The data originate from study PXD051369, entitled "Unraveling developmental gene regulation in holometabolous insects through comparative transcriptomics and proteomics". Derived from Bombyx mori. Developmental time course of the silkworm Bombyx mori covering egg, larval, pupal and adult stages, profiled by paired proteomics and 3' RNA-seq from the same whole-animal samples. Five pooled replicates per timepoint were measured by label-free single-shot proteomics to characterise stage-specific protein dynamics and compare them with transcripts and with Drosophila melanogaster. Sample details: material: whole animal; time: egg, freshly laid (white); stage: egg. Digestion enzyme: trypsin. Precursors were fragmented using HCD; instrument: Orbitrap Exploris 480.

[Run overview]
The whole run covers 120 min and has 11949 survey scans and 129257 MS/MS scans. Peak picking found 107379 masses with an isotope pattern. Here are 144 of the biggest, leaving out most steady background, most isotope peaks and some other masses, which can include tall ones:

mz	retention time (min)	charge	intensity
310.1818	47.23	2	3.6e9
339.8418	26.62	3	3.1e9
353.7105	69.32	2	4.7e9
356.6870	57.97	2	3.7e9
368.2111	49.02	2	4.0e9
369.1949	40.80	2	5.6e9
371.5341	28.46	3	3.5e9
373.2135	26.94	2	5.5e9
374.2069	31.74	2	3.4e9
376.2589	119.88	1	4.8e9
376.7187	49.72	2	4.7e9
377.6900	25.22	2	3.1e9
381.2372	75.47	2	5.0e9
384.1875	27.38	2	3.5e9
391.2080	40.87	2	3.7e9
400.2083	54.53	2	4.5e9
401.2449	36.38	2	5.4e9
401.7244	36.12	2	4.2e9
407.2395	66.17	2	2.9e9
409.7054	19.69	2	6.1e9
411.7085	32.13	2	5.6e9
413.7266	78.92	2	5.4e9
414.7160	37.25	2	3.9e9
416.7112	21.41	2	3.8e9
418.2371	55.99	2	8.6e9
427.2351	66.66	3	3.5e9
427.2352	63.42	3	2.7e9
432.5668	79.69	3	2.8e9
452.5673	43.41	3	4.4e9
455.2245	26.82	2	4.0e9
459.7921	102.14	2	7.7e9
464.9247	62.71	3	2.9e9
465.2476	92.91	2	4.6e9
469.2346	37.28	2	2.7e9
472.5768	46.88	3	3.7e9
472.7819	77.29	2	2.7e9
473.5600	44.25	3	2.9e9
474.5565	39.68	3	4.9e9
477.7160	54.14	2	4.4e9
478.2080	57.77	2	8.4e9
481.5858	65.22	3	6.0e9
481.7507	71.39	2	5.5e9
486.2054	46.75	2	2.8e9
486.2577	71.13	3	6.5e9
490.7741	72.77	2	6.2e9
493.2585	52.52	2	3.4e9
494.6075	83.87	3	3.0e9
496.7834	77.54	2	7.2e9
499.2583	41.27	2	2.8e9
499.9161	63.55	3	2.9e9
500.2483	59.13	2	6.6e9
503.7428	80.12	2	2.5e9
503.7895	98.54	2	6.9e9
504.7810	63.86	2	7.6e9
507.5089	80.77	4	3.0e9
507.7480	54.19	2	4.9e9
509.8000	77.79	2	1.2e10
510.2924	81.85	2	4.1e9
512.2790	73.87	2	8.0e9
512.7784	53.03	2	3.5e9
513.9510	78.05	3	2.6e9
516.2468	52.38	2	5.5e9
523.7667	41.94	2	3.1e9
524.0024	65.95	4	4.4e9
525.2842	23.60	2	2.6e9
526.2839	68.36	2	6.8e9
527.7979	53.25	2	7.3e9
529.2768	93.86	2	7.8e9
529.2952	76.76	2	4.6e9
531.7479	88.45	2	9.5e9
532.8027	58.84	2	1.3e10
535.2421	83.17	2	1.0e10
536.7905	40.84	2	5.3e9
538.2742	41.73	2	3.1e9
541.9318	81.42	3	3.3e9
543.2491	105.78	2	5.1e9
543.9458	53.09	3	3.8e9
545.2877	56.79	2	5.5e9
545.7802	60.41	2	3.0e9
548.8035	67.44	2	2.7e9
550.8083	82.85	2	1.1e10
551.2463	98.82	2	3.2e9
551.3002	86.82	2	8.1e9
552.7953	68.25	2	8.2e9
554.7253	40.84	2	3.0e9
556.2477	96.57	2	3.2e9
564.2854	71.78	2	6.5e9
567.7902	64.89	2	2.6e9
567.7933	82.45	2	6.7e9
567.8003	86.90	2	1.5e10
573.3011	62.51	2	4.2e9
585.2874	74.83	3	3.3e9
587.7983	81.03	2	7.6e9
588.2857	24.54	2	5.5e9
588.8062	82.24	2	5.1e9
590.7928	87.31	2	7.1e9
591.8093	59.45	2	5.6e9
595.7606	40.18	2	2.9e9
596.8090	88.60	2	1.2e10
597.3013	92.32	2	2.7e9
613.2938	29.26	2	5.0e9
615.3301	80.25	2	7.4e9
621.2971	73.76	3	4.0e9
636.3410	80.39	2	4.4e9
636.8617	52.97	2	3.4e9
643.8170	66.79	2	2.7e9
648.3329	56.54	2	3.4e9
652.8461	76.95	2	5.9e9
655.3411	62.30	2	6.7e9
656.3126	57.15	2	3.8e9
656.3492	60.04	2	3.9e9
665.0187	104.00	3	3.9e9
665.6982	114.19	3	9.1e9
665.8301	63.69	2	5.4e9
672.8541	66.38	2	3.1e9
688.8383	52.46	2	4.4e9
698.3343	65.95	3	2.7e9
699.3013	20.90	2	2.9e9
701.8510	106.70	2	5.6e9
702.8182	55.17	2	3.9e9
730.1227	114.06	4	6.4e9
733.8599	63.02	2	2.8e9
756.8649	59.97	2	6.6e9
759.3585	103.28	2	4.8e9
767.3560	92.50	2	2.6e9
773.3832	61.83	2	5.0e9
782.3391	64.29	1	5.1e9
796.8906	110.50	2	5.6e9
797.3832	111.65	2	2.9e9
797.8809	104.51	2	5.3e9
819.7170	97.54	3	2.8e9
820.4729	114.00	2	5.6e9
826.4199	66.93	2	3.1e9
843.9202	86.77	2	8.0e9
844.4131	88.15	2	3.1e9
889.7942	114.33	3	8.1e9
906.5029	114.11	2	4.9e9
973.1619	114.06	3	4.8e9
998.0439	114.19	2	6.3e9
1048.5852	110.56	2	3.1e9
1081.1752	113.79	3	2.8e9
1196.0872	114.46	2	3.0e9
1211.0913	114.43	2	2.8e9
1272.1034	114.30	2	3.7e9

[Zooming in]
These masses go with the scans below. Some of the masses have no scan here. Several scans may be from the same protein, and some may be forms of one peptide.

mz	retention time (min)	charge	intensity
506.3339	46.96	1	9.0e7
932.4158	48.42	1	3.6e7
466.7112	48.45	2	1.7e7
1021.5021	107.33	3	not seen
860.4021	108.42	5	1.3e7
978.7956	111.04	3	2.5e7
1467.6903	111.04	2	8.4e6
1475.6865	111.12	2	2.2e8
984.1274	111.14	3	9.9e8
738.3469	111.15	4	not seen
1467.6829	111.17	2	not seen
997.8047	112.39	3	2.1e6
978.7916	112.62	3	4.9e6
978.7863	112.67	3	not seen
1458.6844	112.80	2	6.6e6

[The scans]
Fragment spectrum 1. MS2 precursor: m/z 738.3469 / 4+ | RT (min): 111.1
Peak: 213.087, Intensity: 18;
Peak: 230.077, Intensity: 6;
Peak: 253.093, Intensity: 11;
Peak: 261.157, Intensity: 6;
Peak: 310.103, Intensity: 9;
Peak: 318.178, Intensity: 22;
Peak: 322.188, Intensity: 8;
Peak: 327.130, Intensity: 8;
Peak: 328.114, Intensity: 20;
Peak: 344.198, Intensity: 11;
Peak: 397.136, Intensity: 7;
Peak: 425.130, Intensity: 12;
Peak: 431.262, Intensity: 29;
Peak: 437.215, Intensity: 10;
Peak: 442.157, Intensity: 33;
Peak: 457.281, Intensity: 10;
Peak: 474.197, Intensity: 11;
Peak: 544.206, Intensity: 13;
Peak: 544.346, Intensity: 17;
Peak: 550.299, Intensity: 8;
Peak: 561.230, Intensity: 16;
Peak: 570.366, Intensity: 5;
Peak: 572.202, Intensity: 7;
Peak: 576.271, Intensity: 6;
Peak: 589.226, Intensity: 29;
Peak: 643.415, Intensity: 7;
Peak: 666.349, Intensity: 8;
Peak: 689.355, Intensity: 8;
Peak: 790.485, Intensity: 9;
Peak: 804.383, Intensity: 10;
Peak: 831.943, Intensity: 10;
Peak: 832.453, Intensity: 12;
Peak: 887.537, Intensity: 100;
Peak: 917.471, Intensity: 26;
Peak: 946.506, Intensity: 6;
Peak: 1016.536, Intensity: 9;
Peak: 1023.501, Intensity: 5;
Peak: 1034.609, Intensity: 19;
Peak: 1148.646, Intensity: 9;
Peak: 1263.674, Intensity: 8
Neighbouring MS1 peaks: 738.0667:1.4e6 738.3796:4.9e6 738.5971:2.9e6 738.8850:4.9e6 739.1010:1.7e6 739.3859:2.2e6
Candidate peptides:
#1 NIEM[+15.9949]ASGPNSPVQTEQDIEDIFGDSLK (confidence 60%)
Protein: Egg-specific protein (693022, Q17219), if the peptide is right
Peak annotations:
- y6, 666.35
- y9, 1023.50
Likely interfering peptide: DPDNFPFVILGNK (2+, m/z 738.38): b2 213.09, y2 261.16, y3 318.18, b3 328.11, y4 431.26, b4 442.16, y5 544.35, b5 589.23, y6 643.42, y7 790.49, y8 887.54, y9 1034.61, y10 1148.65, y11 1263.67

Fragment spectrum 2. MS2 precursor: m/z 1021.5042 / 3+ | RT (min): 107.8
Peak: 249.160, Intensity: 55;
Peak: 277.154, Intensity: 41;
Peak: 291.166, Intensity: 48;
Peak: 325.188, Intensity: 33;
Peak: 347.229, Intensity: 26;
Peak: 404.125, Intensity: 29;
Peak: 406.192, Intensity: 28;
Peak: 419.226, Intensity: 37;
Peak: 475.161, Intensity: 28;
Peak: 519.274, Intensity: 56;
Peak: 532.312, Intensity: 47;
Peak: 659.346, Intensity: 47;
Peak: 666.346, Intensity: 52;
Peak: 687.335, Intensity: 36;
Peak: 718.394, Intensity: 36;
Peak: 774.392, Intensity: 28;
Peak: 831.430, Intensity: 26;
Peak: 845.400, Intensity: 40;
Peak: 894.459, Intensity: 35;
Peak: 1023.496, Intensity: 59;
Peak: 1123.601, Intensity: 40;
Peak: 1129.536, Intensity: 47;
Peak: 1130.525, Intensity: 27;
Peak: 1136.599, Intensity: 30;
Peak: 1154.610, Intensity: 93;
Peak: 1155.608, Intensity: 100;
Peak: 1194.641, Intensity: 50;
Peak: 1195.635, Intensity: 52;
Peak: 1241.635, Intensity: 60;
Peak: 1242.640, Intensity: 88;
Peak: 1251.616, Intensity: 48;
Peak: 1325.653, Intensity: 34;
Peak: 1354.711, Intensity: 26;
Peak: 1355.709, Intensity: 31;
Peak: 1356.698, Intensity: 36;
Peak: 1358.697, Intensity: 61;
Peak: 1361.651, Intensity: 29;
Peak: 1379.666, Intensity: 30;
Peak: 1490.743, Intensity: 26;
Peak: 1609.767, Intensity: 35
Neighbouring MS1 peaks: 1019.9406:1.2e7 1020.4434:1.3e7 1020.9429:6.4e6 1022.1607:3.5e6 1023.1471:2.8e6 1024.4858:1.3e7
Candidate peptides:
#1 KNIEMASGPNSPVQTEQDIEDIFGDSLK (confidence 90%)
Protein: Egg-specific protein (693022, Q17219)
Peak annotations:
- y3, 347.23
- y5, 519.27
- y6, 666.35
- y8, 894.46
- y9, 1023.50
- y10, 1136.60
- y11, 1251.62
- y12, 1379.67
- y14, 1609.77
- b7, 774.39
- b11, 1129.54
- b13, 1325.65
- y12-H2O, 1361.65
- internal-PVQ, 325.19

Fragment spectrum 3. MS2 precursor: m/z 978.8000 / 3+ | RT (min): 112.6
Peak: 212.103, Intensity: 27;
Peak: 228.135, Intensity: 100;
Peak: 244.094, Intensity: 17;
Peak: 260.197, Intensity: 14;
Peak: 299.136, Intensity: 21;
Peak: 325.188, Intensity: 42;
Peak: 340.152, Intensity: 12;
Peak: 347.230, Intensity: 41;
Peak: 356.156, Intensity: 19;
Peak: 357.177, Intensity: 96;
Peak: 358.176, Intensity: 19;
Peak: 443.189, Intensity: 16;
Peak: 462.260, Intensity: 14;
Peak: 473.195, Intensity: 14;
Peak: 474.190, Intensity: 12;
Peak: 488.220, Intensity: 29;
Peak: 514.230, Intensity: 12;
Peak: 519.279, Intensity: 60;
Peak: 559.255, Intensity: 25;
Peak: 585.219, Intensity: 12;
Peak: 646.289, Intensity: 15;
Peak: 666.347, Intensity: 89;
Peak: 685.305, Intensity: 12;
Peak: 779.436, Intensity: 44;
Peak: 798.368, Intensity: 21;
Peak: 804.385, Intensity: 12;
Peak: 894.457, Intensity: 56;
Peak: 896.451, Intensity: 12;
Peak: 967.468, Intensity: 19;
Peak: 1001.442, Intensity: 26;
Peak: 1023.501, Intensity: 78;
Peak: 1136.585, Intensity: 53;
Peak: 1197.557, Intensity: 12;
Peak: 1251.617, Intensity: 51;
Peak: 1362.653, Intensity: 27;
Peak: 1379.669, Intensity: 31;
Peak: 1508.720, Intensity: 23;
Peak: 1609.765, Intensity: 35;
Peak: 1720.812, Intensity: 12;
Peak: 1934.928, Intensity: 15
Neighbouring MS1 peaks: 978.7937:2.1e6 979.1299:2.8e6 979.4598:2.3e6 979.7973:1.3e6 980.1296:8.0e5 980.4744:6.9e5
Against scan 2, this peptide measures about 128.11 Da lighter. The peaks in common include scan 2's y5, y6, y8, y9, y10, y11, y12 and y14. Shifted by that mass: that scan's b7 to 646.29 (b6 here), b11 to 1001.44 (b10 here), b13 to 1197.56 (b12 here).
Candidate peptides:
#1 NIEMASGPNSPVQTEQDIEDIFGDSLK (confidence 90%)
Protein: Egg-specific protein (693022, Q17219)
Peak annotations:
- y2, 260.20
- y3, 347.23
- y4, 462.26
- y5, 519.28
- y6, 666.35
- y7, 779.44
- y8, 894.46
- y9, 1023.50
- y10, 1136.59
- y11, 1251.62
- y12, 1379.67
- y13, 1508.72
- y14, 1609.77
- y17(2+), 967.47
- b2, 228.14
- b3, 357.18
- b4, 488.22
- b5, 559.26
- b6, 646.29
- b10, 1001.44
- b12, 1197.56
- y12-NH3, 1362.65
- y15-NH3, 1720.81
- b3-NH3, 340.15
- b7-H2O, 685.31
- internal-PN, 212.10
- internal-QD, 244.09
- internal-PNS, 299.14
- internal-PVQ, 325.19
- internal-SGPN, 356.16

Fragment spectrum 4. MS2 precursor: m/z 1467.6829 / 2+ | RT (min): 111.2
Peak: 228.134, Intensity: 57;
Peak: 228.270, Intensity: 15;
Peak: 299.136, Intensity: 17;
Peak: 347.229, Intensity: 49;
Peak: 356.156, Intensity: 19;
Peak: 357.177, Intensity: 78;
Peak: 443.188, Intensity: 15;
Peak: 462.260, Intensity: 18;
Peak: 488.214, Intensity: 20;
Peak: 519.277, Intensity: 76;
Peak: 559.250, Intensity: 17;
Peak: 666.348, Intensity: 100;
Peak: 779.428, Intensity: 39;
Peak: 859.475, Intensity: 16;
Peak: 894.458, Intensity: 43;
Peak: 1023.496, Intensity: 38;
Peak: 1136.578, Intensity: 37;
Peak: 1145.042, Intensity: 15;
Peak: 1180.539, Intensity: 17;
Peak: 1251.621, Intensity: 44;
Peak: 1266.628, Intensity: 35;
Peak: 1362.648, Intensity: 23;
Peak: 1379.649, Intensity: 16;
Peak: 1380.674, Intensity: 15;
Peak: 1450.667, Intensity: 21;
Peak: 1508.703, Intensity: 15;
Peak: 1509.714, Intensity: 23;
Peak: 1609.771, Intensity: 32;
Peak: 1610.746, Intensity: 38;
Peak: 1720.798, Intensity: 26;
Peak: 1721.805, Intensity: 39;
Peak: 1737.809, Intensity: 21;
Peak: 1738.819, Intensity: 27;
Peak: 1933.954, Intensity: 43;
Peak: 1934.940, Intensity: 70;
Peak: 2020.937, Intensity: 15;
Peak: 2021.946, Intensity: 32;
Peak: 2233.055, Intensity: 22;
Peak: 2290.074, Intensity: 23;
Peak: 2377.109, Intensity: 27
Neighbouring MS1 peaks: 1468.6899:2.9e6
Same neutral mass as scan 3, in a different charge state. The peaks in common include that scan's y7, y8, y9, y10, y11, y12, y13 and y14.
Candidate peptides:
#1 NIEMASGPNSPVQTEQDIEDIFGDSLK (confidence 99%)
Protein: Egg-specific protein (693022, Q17219)
Peak annotations:
- y3, 347.23
- y4, 462.26
- y5, 519.28
- y6, 666.35
- y7, 779.43
- y8, 894.46
- y9, 1023.50
- y10, 1136.58
- y11, 1251.62
- y12, 1379.65
- y13, 1508.70
- y14, 1609.77
- y15, 1737.81
- y17, 1933.95
- y18, 2020.94
- y21(2+), 1145.04
- b2, 228.13
- b3, 357.18
- b4, 488.21
- b5, 559.25
- y12-NH3, 1362.65
- y15-NH3, 1720.80
- b12-NH3, 1180.54
- internal-PNS, 299.14
- internal-SGPN, 356.16
- y13 isotope, 1509.71
- y15-NH3 isotope, 1721.81
- y15 isotope, 1738.82
- y18 isotope, 2021.95

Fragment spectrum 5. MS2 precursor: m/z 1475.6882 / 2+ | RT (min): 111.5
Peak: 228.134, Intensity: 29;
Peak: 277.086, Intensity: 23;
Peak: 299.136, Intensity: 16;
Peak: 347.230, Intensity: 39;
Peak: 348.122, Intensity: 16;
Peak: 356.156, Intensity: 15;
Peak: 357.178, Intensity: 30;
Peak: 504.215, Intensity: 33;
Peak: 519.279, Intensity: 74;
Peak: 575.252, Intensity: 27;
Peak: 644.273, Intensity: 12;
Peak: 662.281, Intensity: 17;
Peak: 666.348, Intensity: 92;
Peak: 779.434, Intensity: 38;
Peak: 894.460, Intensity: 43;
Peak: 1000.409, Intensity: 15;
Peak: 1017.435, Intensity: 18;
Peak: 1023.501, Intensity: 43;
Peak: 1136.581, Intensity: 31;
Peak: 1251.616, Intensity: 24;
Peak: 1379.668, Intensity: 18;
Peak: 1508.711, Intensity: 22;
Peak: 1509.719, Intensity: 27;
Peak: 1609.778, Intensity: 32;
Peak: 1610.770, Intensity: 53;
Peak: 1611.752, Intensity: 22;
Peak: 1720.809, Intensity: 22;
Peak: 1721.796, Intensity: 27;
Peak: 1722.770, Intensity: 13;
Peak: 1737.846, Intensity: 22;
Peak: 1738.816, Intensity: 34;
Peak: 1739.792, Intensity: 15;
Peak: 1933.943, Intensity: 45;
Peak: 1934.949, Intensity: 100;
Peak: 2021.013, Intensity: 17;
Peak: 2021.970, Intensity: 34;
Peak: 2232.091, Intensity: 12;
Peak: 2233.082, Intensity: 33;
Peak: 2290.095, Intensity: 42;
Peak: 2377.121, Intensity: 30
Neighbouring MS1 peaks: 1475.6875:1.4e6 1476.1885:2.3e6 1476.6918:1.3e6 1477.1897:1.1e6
Compared with scan 3, the neutral mass is about 15.98 Da heavier. Shared peaks include scan 3's y7, y8, y9, y10, y11, y12, y13 and y14. Moved by the same mass: scan 3's b4 to 504.22, b5 to 575.25, b6 to 662.28, b10 to 1017.44.
Candidate peptides:
#1 NIEM[+15.9949]ASGPNSPVQTEQDIEDIFGDSLK (confidence 99%)
Protein: Egg-specific protein (693022, Q17219)
Peak annotations:
- y3, 347.23
- y5, 519.28
- y6, 666.35
- y7, 779.43
- y8, 894.46
- y9, 1023.50
- y10, 1136.58
- y11, 1251.62
- y12, 1379.67
- y13, 1508.71
- y14, 1609.78
- y15, 1737.85
- y17, 1933.94
- y20, 2232.09
- b2, 228.13
- b3, 357.18
- b4, 504.22
- b5, 575.25
- b6, 662.28
- b10, 1017.44
- y15-NH3, 1720.81
- b6-H2O, 644.27
- b10-NH3, 1000.41
- internal-EM[+15.9949], 277.09
- internal-PNS, 299.14
- internal-EM[+15.9949]A, 348.12
- internal-SGPN, 356.16
- y13 isotope, 1509.72
- y14 isotope, 1610.77
- y17 isotope, 1934.95

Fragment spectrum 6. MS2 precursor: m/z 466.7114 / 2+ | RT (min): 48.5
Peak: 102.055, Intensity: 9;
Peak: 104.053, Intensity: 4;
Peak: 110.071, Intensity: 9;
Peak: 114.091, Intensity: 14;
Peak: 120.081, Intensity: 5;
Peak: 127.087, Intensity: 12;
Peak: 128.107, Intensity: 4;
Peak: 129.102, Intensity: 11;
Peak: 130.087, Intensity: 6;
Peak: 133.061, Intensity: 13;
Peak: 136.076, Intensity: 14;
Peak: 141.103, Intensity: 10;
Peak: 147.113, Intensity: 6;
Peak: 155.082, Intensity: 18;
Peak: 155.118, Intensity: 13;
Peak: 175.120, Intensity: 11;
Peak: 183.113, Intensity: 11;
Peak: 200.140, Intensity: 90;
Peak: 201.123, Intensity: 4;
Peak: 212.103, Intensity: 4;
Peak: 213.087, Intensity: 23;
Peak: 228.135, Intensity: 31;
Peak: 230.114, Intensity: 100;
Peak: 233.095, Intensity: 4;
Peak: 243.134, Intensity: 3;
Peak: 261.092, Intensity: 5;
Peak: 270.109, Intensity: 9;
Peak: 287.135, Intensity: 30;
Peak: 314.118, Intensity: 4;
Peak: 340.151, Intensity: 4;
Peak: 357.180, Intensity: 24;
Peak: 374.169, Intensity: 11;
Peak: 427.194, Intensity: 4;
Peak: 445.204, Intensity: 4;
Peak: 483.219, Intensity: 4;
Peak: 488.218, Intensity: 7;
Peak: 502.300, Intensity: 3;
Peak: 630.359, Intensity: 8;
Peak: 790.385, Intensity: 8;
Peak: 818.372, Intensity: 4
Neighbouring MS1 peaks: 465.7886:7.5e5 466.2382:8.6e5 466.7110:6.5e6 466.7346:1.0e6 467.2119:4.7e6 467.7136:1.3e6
Relative to scan 4, the neutral mass is about 2001.94 Da lighter. Shared peaks include that scan's b2, b3 and b4.
Candidate peptides:
#1 NIEMASGPN (confidence 99%)
Protein: Egg-specific protein (693022, Q17219)
Peak annotations:
- y1, 133.06
- y2, 230.11
- y3, 287.14
- y4, 374.17
- y5, 445.20
- y8, 818.37
- b2, 228.14
- b3, 357.18
- b4, 488.22
- y2-H2O, 212.10
- y2-NH3, 213.09
- y3-NH3, 270.11
- y5-H2O, 427.19
- b3-NH3, 340.15
- a2, 200.14
- internal-GP-CO, 127.09
- internal-GP, 155.08
- internal-EM-CO, 233.10
- internal-IE, 243.13
- internal-EM, 261.09
- immonium E, 102.06
- immonium M, 104.05

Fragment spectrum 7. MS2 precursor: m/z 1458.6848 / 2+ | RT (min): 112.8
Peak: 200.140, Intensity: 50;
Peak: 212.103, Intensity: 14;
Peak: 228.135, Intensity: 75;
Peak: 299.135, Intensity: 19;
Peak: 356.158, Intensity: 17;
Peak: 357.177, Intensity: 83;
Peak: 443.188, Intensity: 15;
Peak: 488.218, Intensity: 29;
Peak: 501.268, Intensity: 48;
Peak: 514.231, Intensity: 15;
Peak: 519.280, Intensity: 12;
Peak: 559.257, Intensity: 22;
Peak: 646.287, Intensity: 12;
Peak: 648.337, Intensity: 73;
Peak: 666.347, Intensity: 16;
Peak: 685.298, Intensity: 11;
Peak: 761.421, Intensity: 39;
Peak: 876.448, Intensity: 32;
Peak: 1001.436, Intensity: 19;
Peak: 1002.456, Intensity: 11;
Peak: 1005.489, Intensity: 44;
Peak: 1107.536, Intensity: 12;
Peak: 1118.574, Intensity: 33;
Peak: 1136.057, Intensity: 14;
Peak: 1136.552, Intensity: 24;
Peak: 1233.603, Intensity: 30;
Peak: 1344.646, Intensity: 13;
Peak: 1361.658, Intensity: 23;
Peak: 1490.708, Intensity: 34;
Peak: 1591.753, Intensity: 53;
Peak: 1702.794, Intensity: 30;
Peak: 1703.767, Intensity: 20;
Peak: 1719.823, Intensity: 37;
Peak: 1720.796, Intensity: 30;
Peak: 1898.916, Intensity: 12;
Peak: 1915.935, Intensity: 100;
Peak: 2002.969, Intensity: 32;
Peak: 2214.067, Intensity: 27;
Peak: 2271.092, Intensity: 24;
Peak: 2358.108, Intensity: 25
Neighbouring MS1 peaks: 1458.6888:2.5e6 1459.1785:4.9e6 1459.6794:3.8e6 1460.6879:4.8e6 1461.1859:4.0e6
Candidate peptides: unassigned

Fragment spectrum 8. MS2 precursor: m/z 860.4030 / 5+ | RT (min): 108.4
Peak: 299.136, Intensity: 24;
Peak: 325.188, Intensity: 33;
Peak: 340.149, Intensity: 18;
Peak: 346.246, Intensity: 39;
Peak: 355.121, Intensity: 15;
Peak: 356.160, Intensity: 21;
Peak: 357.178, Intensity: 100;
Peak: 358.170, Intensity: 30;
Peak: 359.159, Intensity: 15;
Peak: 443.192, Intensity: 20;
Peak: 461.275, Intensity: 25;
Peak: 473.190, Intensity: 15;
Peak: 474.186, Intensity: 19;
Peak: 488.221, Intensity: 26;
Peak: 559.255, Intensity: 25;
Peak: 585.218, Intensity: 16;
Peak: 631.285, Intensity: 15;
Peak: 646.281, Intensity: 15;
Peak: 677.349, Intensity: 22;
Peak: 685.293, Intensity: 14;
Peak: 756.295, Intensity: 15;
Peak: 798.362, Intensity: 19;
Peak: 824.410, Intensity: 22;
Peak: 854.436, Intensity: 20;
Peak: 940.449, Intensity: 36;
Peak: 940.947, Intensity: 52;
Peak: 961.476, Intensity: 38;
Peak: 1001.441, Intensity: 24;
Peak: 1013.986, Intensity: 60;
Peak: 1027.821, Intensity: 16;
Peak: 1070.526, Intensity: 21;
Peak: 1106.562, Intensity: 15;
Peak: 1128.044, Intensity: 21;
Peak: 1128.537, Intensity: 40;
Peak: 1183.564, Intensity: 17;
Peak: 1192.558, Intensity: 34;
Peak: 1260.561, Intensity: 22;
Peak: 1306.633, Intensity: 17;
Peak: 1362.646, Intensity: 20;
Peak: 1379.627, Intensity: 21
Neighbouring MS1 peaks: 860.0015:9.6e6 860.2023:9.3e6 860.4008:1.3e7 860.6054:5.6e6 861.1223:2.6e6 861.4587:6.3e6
Candidate peptides:
#1 NIEMASGPNSPVQTEQDIEDIFGDSLKTW[+15.9949]DHFTDDAKK selected as M+3 (confidence 85%)
Protein: Egg-specific protein (693022, Q17219)
Peak annotations:
- y3, 346.25
- y4, 461.28
- y6, 677.35
- y7, 824.41
- y8, 961.48
- y11, 1379.63
- y14(2+), 854.44
- y16(2+), 940.45
- y17(2+), 1013.99
- y18(2+), 1070.53
- y19(2+), 1128.04
- y20(2+), 1192.56
- y22(2+), 1306.63
- b3, 357.18
- b4, 488.22
- b5, 559.26
- b6, 646.28
- b10, 1001.44
- y10-H2O, 1260.56
- y10-NH3(2+), 631.29
- y20-H2O(2+), 1183.56
- b3-NH3, 340.15
- b7-H2O, 685.29
- internal-PNS, 299.14
- internal-PVQ, 325.19
- internal-SGPN, 356.16
- internal-QTE, 359.16
- internal-DIED, 473.19
- internal-TEQD, 474.19
- y16(2+) isotope, 940.95
- y19(2+) isotope, 1128.54

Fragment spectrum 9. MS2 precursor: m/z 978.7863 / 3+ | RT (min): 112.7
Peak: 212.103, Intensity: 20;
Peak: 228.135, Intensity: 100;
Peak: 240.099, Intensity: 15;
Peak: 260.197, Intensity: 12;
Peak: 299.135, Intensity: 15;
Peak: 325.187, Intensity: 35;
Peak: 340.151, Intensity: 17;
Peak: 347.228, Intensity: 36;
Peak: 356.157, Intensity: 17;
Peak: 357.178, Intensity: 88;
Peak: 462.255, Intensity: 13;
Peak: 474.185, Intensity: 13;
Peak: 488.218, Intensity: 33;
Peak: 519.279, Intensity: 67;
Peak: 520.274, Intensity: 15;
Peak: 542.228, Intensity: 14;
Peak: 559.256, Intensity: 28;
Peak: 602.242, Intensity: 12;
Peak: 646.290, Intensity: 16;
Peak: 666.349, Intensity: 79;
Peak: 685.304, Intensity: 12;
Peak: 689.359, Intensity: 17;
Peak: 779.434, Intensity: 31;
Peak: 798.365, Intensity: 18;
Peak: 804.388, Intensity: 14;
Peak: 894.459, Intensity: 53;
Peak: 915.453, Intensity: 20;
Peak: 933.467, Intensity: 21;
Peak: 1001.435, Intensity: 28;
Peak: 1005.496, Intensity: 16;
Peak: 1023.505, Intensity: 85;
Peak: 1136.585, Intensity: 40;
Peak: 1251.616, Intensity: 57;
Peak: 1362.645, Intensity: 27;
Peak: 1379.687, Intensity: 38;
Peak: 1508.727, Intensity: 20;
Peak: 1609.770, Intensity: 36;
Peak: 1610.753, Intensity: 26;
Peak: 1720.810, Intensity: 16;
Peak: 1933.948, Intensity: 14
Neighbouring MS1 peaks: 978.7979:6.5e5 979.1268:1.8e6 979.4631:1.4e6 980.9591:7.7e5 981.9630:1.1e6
The same neutral mass as scan 4, at another charge, but 2 min later. The peaks in common include scan 4's y7, y8, y9, y10, y11, y13, y14 and y17.
Candidate peptides:
#1 NIEMASGPNSPVQTEQDIEDIFGDSLK (confidence 90%)
Protein: Egg-specific protein (693022, Q17219)
Peak annotations:
- y2, 260.20
- y3, 347.23
- y4, 462.26
- y5, 519.28
- y6, 666.35
- y7, 779.43
- y8, 894.46
- y9, 1023.51
- y10, 1136.59
- y11, 1251.62
- y12, 1379.69
- y13, 1508.73
- y14, 1609.77
- y17, 1933.95
- b2, 228.14
- b3, 357.18
- b4, 488.22
- b5, 559.26
- b6, 646.29
- b10, 1001.44
- y9-H2O, 1005.50
- y12-NH3, 1362.65
- y15-NH3, 1720.81
- b3-NH3, 340.15
- b5-NH3, 542.23
- b7-H2O, 685.30
- internal-PN, 212.10
- internal-PNS, 299.14
- internal-PVQ, 325.19
- internal-SGPN, 356.16
- internal-TEQD, 474.19

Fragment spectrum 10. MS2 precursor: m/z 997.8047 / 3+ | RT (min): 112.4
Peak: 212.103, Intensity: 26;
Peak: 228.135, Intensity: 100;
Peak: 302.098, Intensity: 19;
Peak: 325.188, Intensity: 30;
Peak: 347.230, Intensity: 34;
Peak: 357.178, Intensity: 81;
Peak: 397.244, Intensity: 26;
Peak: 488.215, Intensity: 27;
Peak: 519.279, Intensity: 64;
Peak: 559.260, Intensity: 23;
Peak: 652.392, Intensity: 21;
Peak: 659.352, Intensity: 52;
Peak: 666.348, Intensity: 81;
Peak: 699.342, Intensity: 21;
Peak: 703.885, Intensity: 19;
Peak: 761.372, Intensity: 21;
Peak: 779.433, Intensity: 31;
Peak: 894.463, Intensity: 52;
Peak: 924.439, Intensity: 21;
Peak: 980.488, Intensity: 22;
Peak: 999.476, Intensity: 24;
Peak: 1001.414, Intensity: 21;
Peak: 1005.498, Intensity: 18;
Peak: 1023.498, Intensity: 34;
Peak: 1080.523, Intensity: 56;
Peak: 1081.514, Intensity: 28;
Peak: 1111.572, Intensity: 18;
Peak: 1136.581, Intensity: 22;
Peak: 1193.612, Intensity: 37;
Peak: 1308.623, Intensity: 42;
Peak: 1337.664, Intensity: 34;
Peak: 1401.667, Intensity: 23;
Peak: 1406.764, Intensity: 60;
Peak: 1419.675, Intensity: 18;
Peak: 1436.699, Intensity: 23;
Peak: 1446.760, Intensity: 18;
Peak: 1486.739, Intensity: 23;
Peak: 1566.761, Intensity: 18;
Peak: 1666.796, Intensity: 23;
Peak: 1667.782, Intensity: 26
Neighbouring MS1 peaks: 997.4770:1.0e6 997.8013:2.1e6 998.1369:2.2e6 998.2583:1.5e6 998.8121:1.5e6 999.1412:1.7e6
Candidate peptides:
#1 NIEMASGPNSPVQTEQDIE[+57.0215]DIFGDSLK (confidence 40%)
#2 NIEMASGPNSPVQTEQD[+57.0215]IEDIFGDSLK (confidence 30%)
Localization is not certain.
Protein: Egg-specific protein (693022, Q17219), if the peptide is right
Peak annotations under the best match:
- y3, 347.23
- y5, 519.28
- y6, 666.35
- y7, 779.43
- y8, 894.46
- y9, 1080.52
- y10, 1193.61
- y11, 1308.62
- y12, 1436.70
- y14, 1666.80
- b2, 228.14
- b3, 357.18
- b4, 488.22
- b5, 559.26
- y12-NH3, 1419.68
- internal-PN, 212.10
- internal-E[+57.0215]D, 302.10
- internal-PVQ, 325.19

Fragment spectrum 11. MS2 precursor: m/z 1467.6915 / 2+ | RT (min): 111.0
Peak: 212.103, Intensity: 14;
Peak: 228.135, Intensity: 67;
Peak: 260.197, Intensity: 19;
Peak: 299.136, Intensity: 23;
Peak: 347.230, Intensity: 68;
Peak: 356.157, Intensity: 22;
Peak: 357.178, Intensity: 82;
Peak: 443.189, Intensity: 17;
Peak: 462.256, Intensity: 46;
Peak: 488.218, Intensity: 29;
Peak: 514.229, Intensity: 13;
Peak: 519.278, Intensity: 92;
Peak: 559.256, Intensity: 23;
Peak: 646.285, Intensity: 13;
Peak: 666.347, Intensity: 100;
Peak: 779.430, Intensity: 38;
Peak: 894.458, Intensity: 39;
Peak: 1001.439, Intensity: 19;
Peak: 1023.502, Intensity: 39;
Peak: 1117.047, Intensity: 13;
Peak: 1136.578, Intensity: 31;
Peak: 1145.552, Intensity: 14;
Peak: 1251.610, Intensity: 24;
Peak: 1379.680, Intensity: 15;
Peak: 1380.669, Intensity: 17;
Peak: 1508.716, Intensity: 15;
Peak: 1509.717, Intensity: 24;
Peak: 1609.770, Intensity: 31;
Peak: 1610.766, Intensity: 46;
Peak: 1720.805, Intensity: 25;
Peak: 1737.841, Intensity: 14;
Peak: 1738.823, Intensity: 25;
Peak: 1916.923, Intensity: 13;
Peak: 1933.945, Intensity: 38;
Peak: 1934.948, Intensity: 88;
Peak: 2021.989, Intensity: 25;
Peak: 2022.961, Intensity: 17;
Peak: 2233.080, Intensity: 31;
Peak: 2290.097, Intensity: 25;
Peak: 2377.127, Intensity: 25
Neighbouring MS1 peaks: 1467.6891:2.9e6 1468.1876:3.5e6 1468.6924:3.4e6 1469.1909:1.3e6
The same neutral mass as scan 3, in a different charge state, but 2 min earlier. The peaks in common include that scan's y7, y8, y9, y10, y11, y12, y13 and y14.
Candidate peptides:
#1 NIEMASGPNSPVQTEQDIEDIFGDSLK (confidence 99%)
Protein: Egg-specific protein (693022, Q17219)
Peak annotations:
- y2, 260.20
- y3, 347.23
- y4, 462.26
- y5, 519.28
- y6, 666.35
- y7, 779.43
- y8, 894.46
- y9, 1023.50
- y10, 1136.58
- y11, 1251.61
- y12, 1379.68
- y13, 1508.72
- y14, 1609.77
- y17, 1933.95
- b2, 228.14
- b3, 357.18
- b4, 488.22
- b5, 559.26
- b6, 646.29
- b10, 1001.44
- y15-NH3, 1720.81
- y17-NH3, 1916.92
- internal-PN, 212.10
- internal-PNS, 299.14
- internal-SGPN, 356.16
- y13 isotope, 1509.72
- y14 isotope, 1610.77

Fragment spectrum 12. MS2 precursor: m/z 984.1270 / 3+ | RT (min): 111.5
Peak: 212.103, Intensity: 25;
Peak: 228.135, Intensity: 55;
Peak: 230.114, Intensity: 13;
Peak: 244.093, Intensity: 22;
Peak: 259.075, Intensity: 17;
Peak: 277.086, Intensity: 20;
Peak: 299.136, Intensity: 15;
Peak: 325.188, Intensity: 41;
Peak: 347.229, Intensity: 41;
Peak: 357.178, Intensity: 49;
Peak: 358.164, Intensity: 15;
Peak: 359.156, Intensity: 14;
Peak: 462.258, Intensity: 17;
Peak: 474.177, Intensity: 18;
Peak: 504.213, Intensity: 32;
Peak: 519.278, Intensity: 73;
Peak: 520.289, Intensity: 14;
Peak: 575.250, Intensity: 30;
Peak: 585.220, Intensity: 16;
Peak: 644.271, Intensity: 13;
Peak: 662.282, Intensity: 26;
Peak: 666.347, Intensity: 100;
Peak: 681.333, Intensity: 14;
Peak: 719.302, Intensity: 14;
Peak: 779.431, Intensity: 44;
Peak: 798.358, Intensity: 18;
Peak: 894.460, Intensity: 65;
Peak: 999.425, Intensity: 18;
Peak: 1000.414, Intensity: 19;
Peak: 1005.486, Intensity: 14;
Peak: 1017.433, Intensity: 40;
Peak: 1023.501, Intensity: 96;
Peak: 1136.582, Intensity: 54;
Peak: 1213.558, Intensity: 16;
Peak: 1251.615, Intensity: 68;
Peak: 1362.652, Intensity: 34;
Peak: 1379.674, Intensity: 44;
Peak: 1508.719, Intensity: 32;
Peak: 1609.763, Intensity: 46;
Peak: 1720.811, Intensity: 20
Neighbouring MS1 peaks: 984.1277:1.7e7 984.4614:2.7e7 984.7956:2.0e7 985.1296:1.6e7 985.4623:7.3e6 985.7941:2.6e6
Same neutral mass as scan 5, at another charge and at about the same time. Shared peaks include scan 5's y7, y8, y9, y10, y11, y12, y13 and y14.
Candidate peptides:
#1 NIEM[+15.9949]ASGPNSPVQTEQDIEDIFGDSLK (confidence 99%)
Protein: Egg-specific protein (693022, Q17219)
Peak annotations:
- y3, 347.23
- y4, 462.26
- y5, 519.28
- y6, 666.35
- y7, 779.43
- y8, 894.46
- y9, 1023.50
- y10, 1136.58
- y11, 1251.62
- y12, 1379.67
- y13, 1508.72
- y14, 1609.76
- b2, 228.14
- b3, 357.18
- b4, 504.21
- b5, 575.25
- b6, 662.28
- b7, 719.30
- b10, 1017.43
- b12, 1213.56
- y9-H2O, 1005.49
- y12-NH3, 1362.65
- y12-H2O(2+), 681.33
- b6-H2O, 644.27
- b10-H2O, 999.43
- b10-NH3, 1000.41
- internal-PN, 212.10
- internal-QT, 230.11
- internal-QD, 244.09
- internal-EM[+15.9949]-H2O, 259.08
- internal-EM[+15.9949], 277.09
- internal-PNS, 299.14
- internal-PVQ, 325.19
- internal-DIE, 358.16
- internal-QTE, 359.16

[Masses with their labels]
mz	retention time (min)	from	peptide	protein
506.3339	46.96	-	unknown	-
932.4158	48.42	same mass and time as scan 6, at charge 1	NIEMASGPN	Egg-specific protein (Q17219)
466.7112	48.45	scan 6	NIEMASGPN	Egg-specific protein (Q17219)
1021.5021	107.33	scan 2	KNIEMASGPNSPVQTEQDIEDIFGDSLK	Egg-specific protein (Q17219)
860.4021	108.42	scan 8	NIEMASGPNSPVQTEQDIEDIFGDSLKTW[+15.9949]DHFTDDAKK selected as M+3	Egg-specific protein (Q17219)
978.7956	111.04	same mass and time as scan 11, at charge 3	NIEMASGPNSPVQTEQDIEDIFGDSLK	Egg-specific protein (Q17219)
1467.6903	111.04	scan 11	NIEMASGPNSPVQTEQDIEDIFGDSLK	Egg-specific protein (Q17219)
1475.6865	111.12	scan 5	NIEM[+15.9949]ASGPNSPVQTEQDIEDIFGDSLK	Egg-specific protein (Q17219)
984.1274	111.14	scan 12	NIEM[+15.9949]ASGPNSPVQTEQDIEDIFGDSLK	Egg-specific protein (Q17219)
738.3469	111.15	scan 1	NIEM[+15.9949]ASGPNSPVQTEQDIEDIFGDSLK (uncertain)	Egg-specific protein (Q17219), if the peptide is right
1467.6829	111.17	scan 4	NIEMASGPNSPVQTEQDIEDIFGDSLK	Egg-specific protein (Q17219)
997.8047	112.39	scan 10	NIEMASGPNSPVQTEQDIE[+57.0215]DIFGDSLK (only a guess)	Egg-specific protein (Q17219), if the peptide is right
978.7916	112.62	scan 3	NIEMASGPNSPVQTEQDIEDIFGDSLK	Egg-specific protein (Q17219)
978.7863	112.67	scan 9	NIEMASGPNSPVQTEQDIEDIFGDSLK	Egg-specific protein (Q17219)
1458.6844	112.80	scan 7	unknown	-

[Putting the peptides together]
- Scans 2, 3, 4, 5, 6, 8, 9, 11 and 12: 4 peptides of Egg-specific protein (693022, Q17219). These scans cover residues 132-170 of its 559 residues. Scans 1 and 10 may belong here too.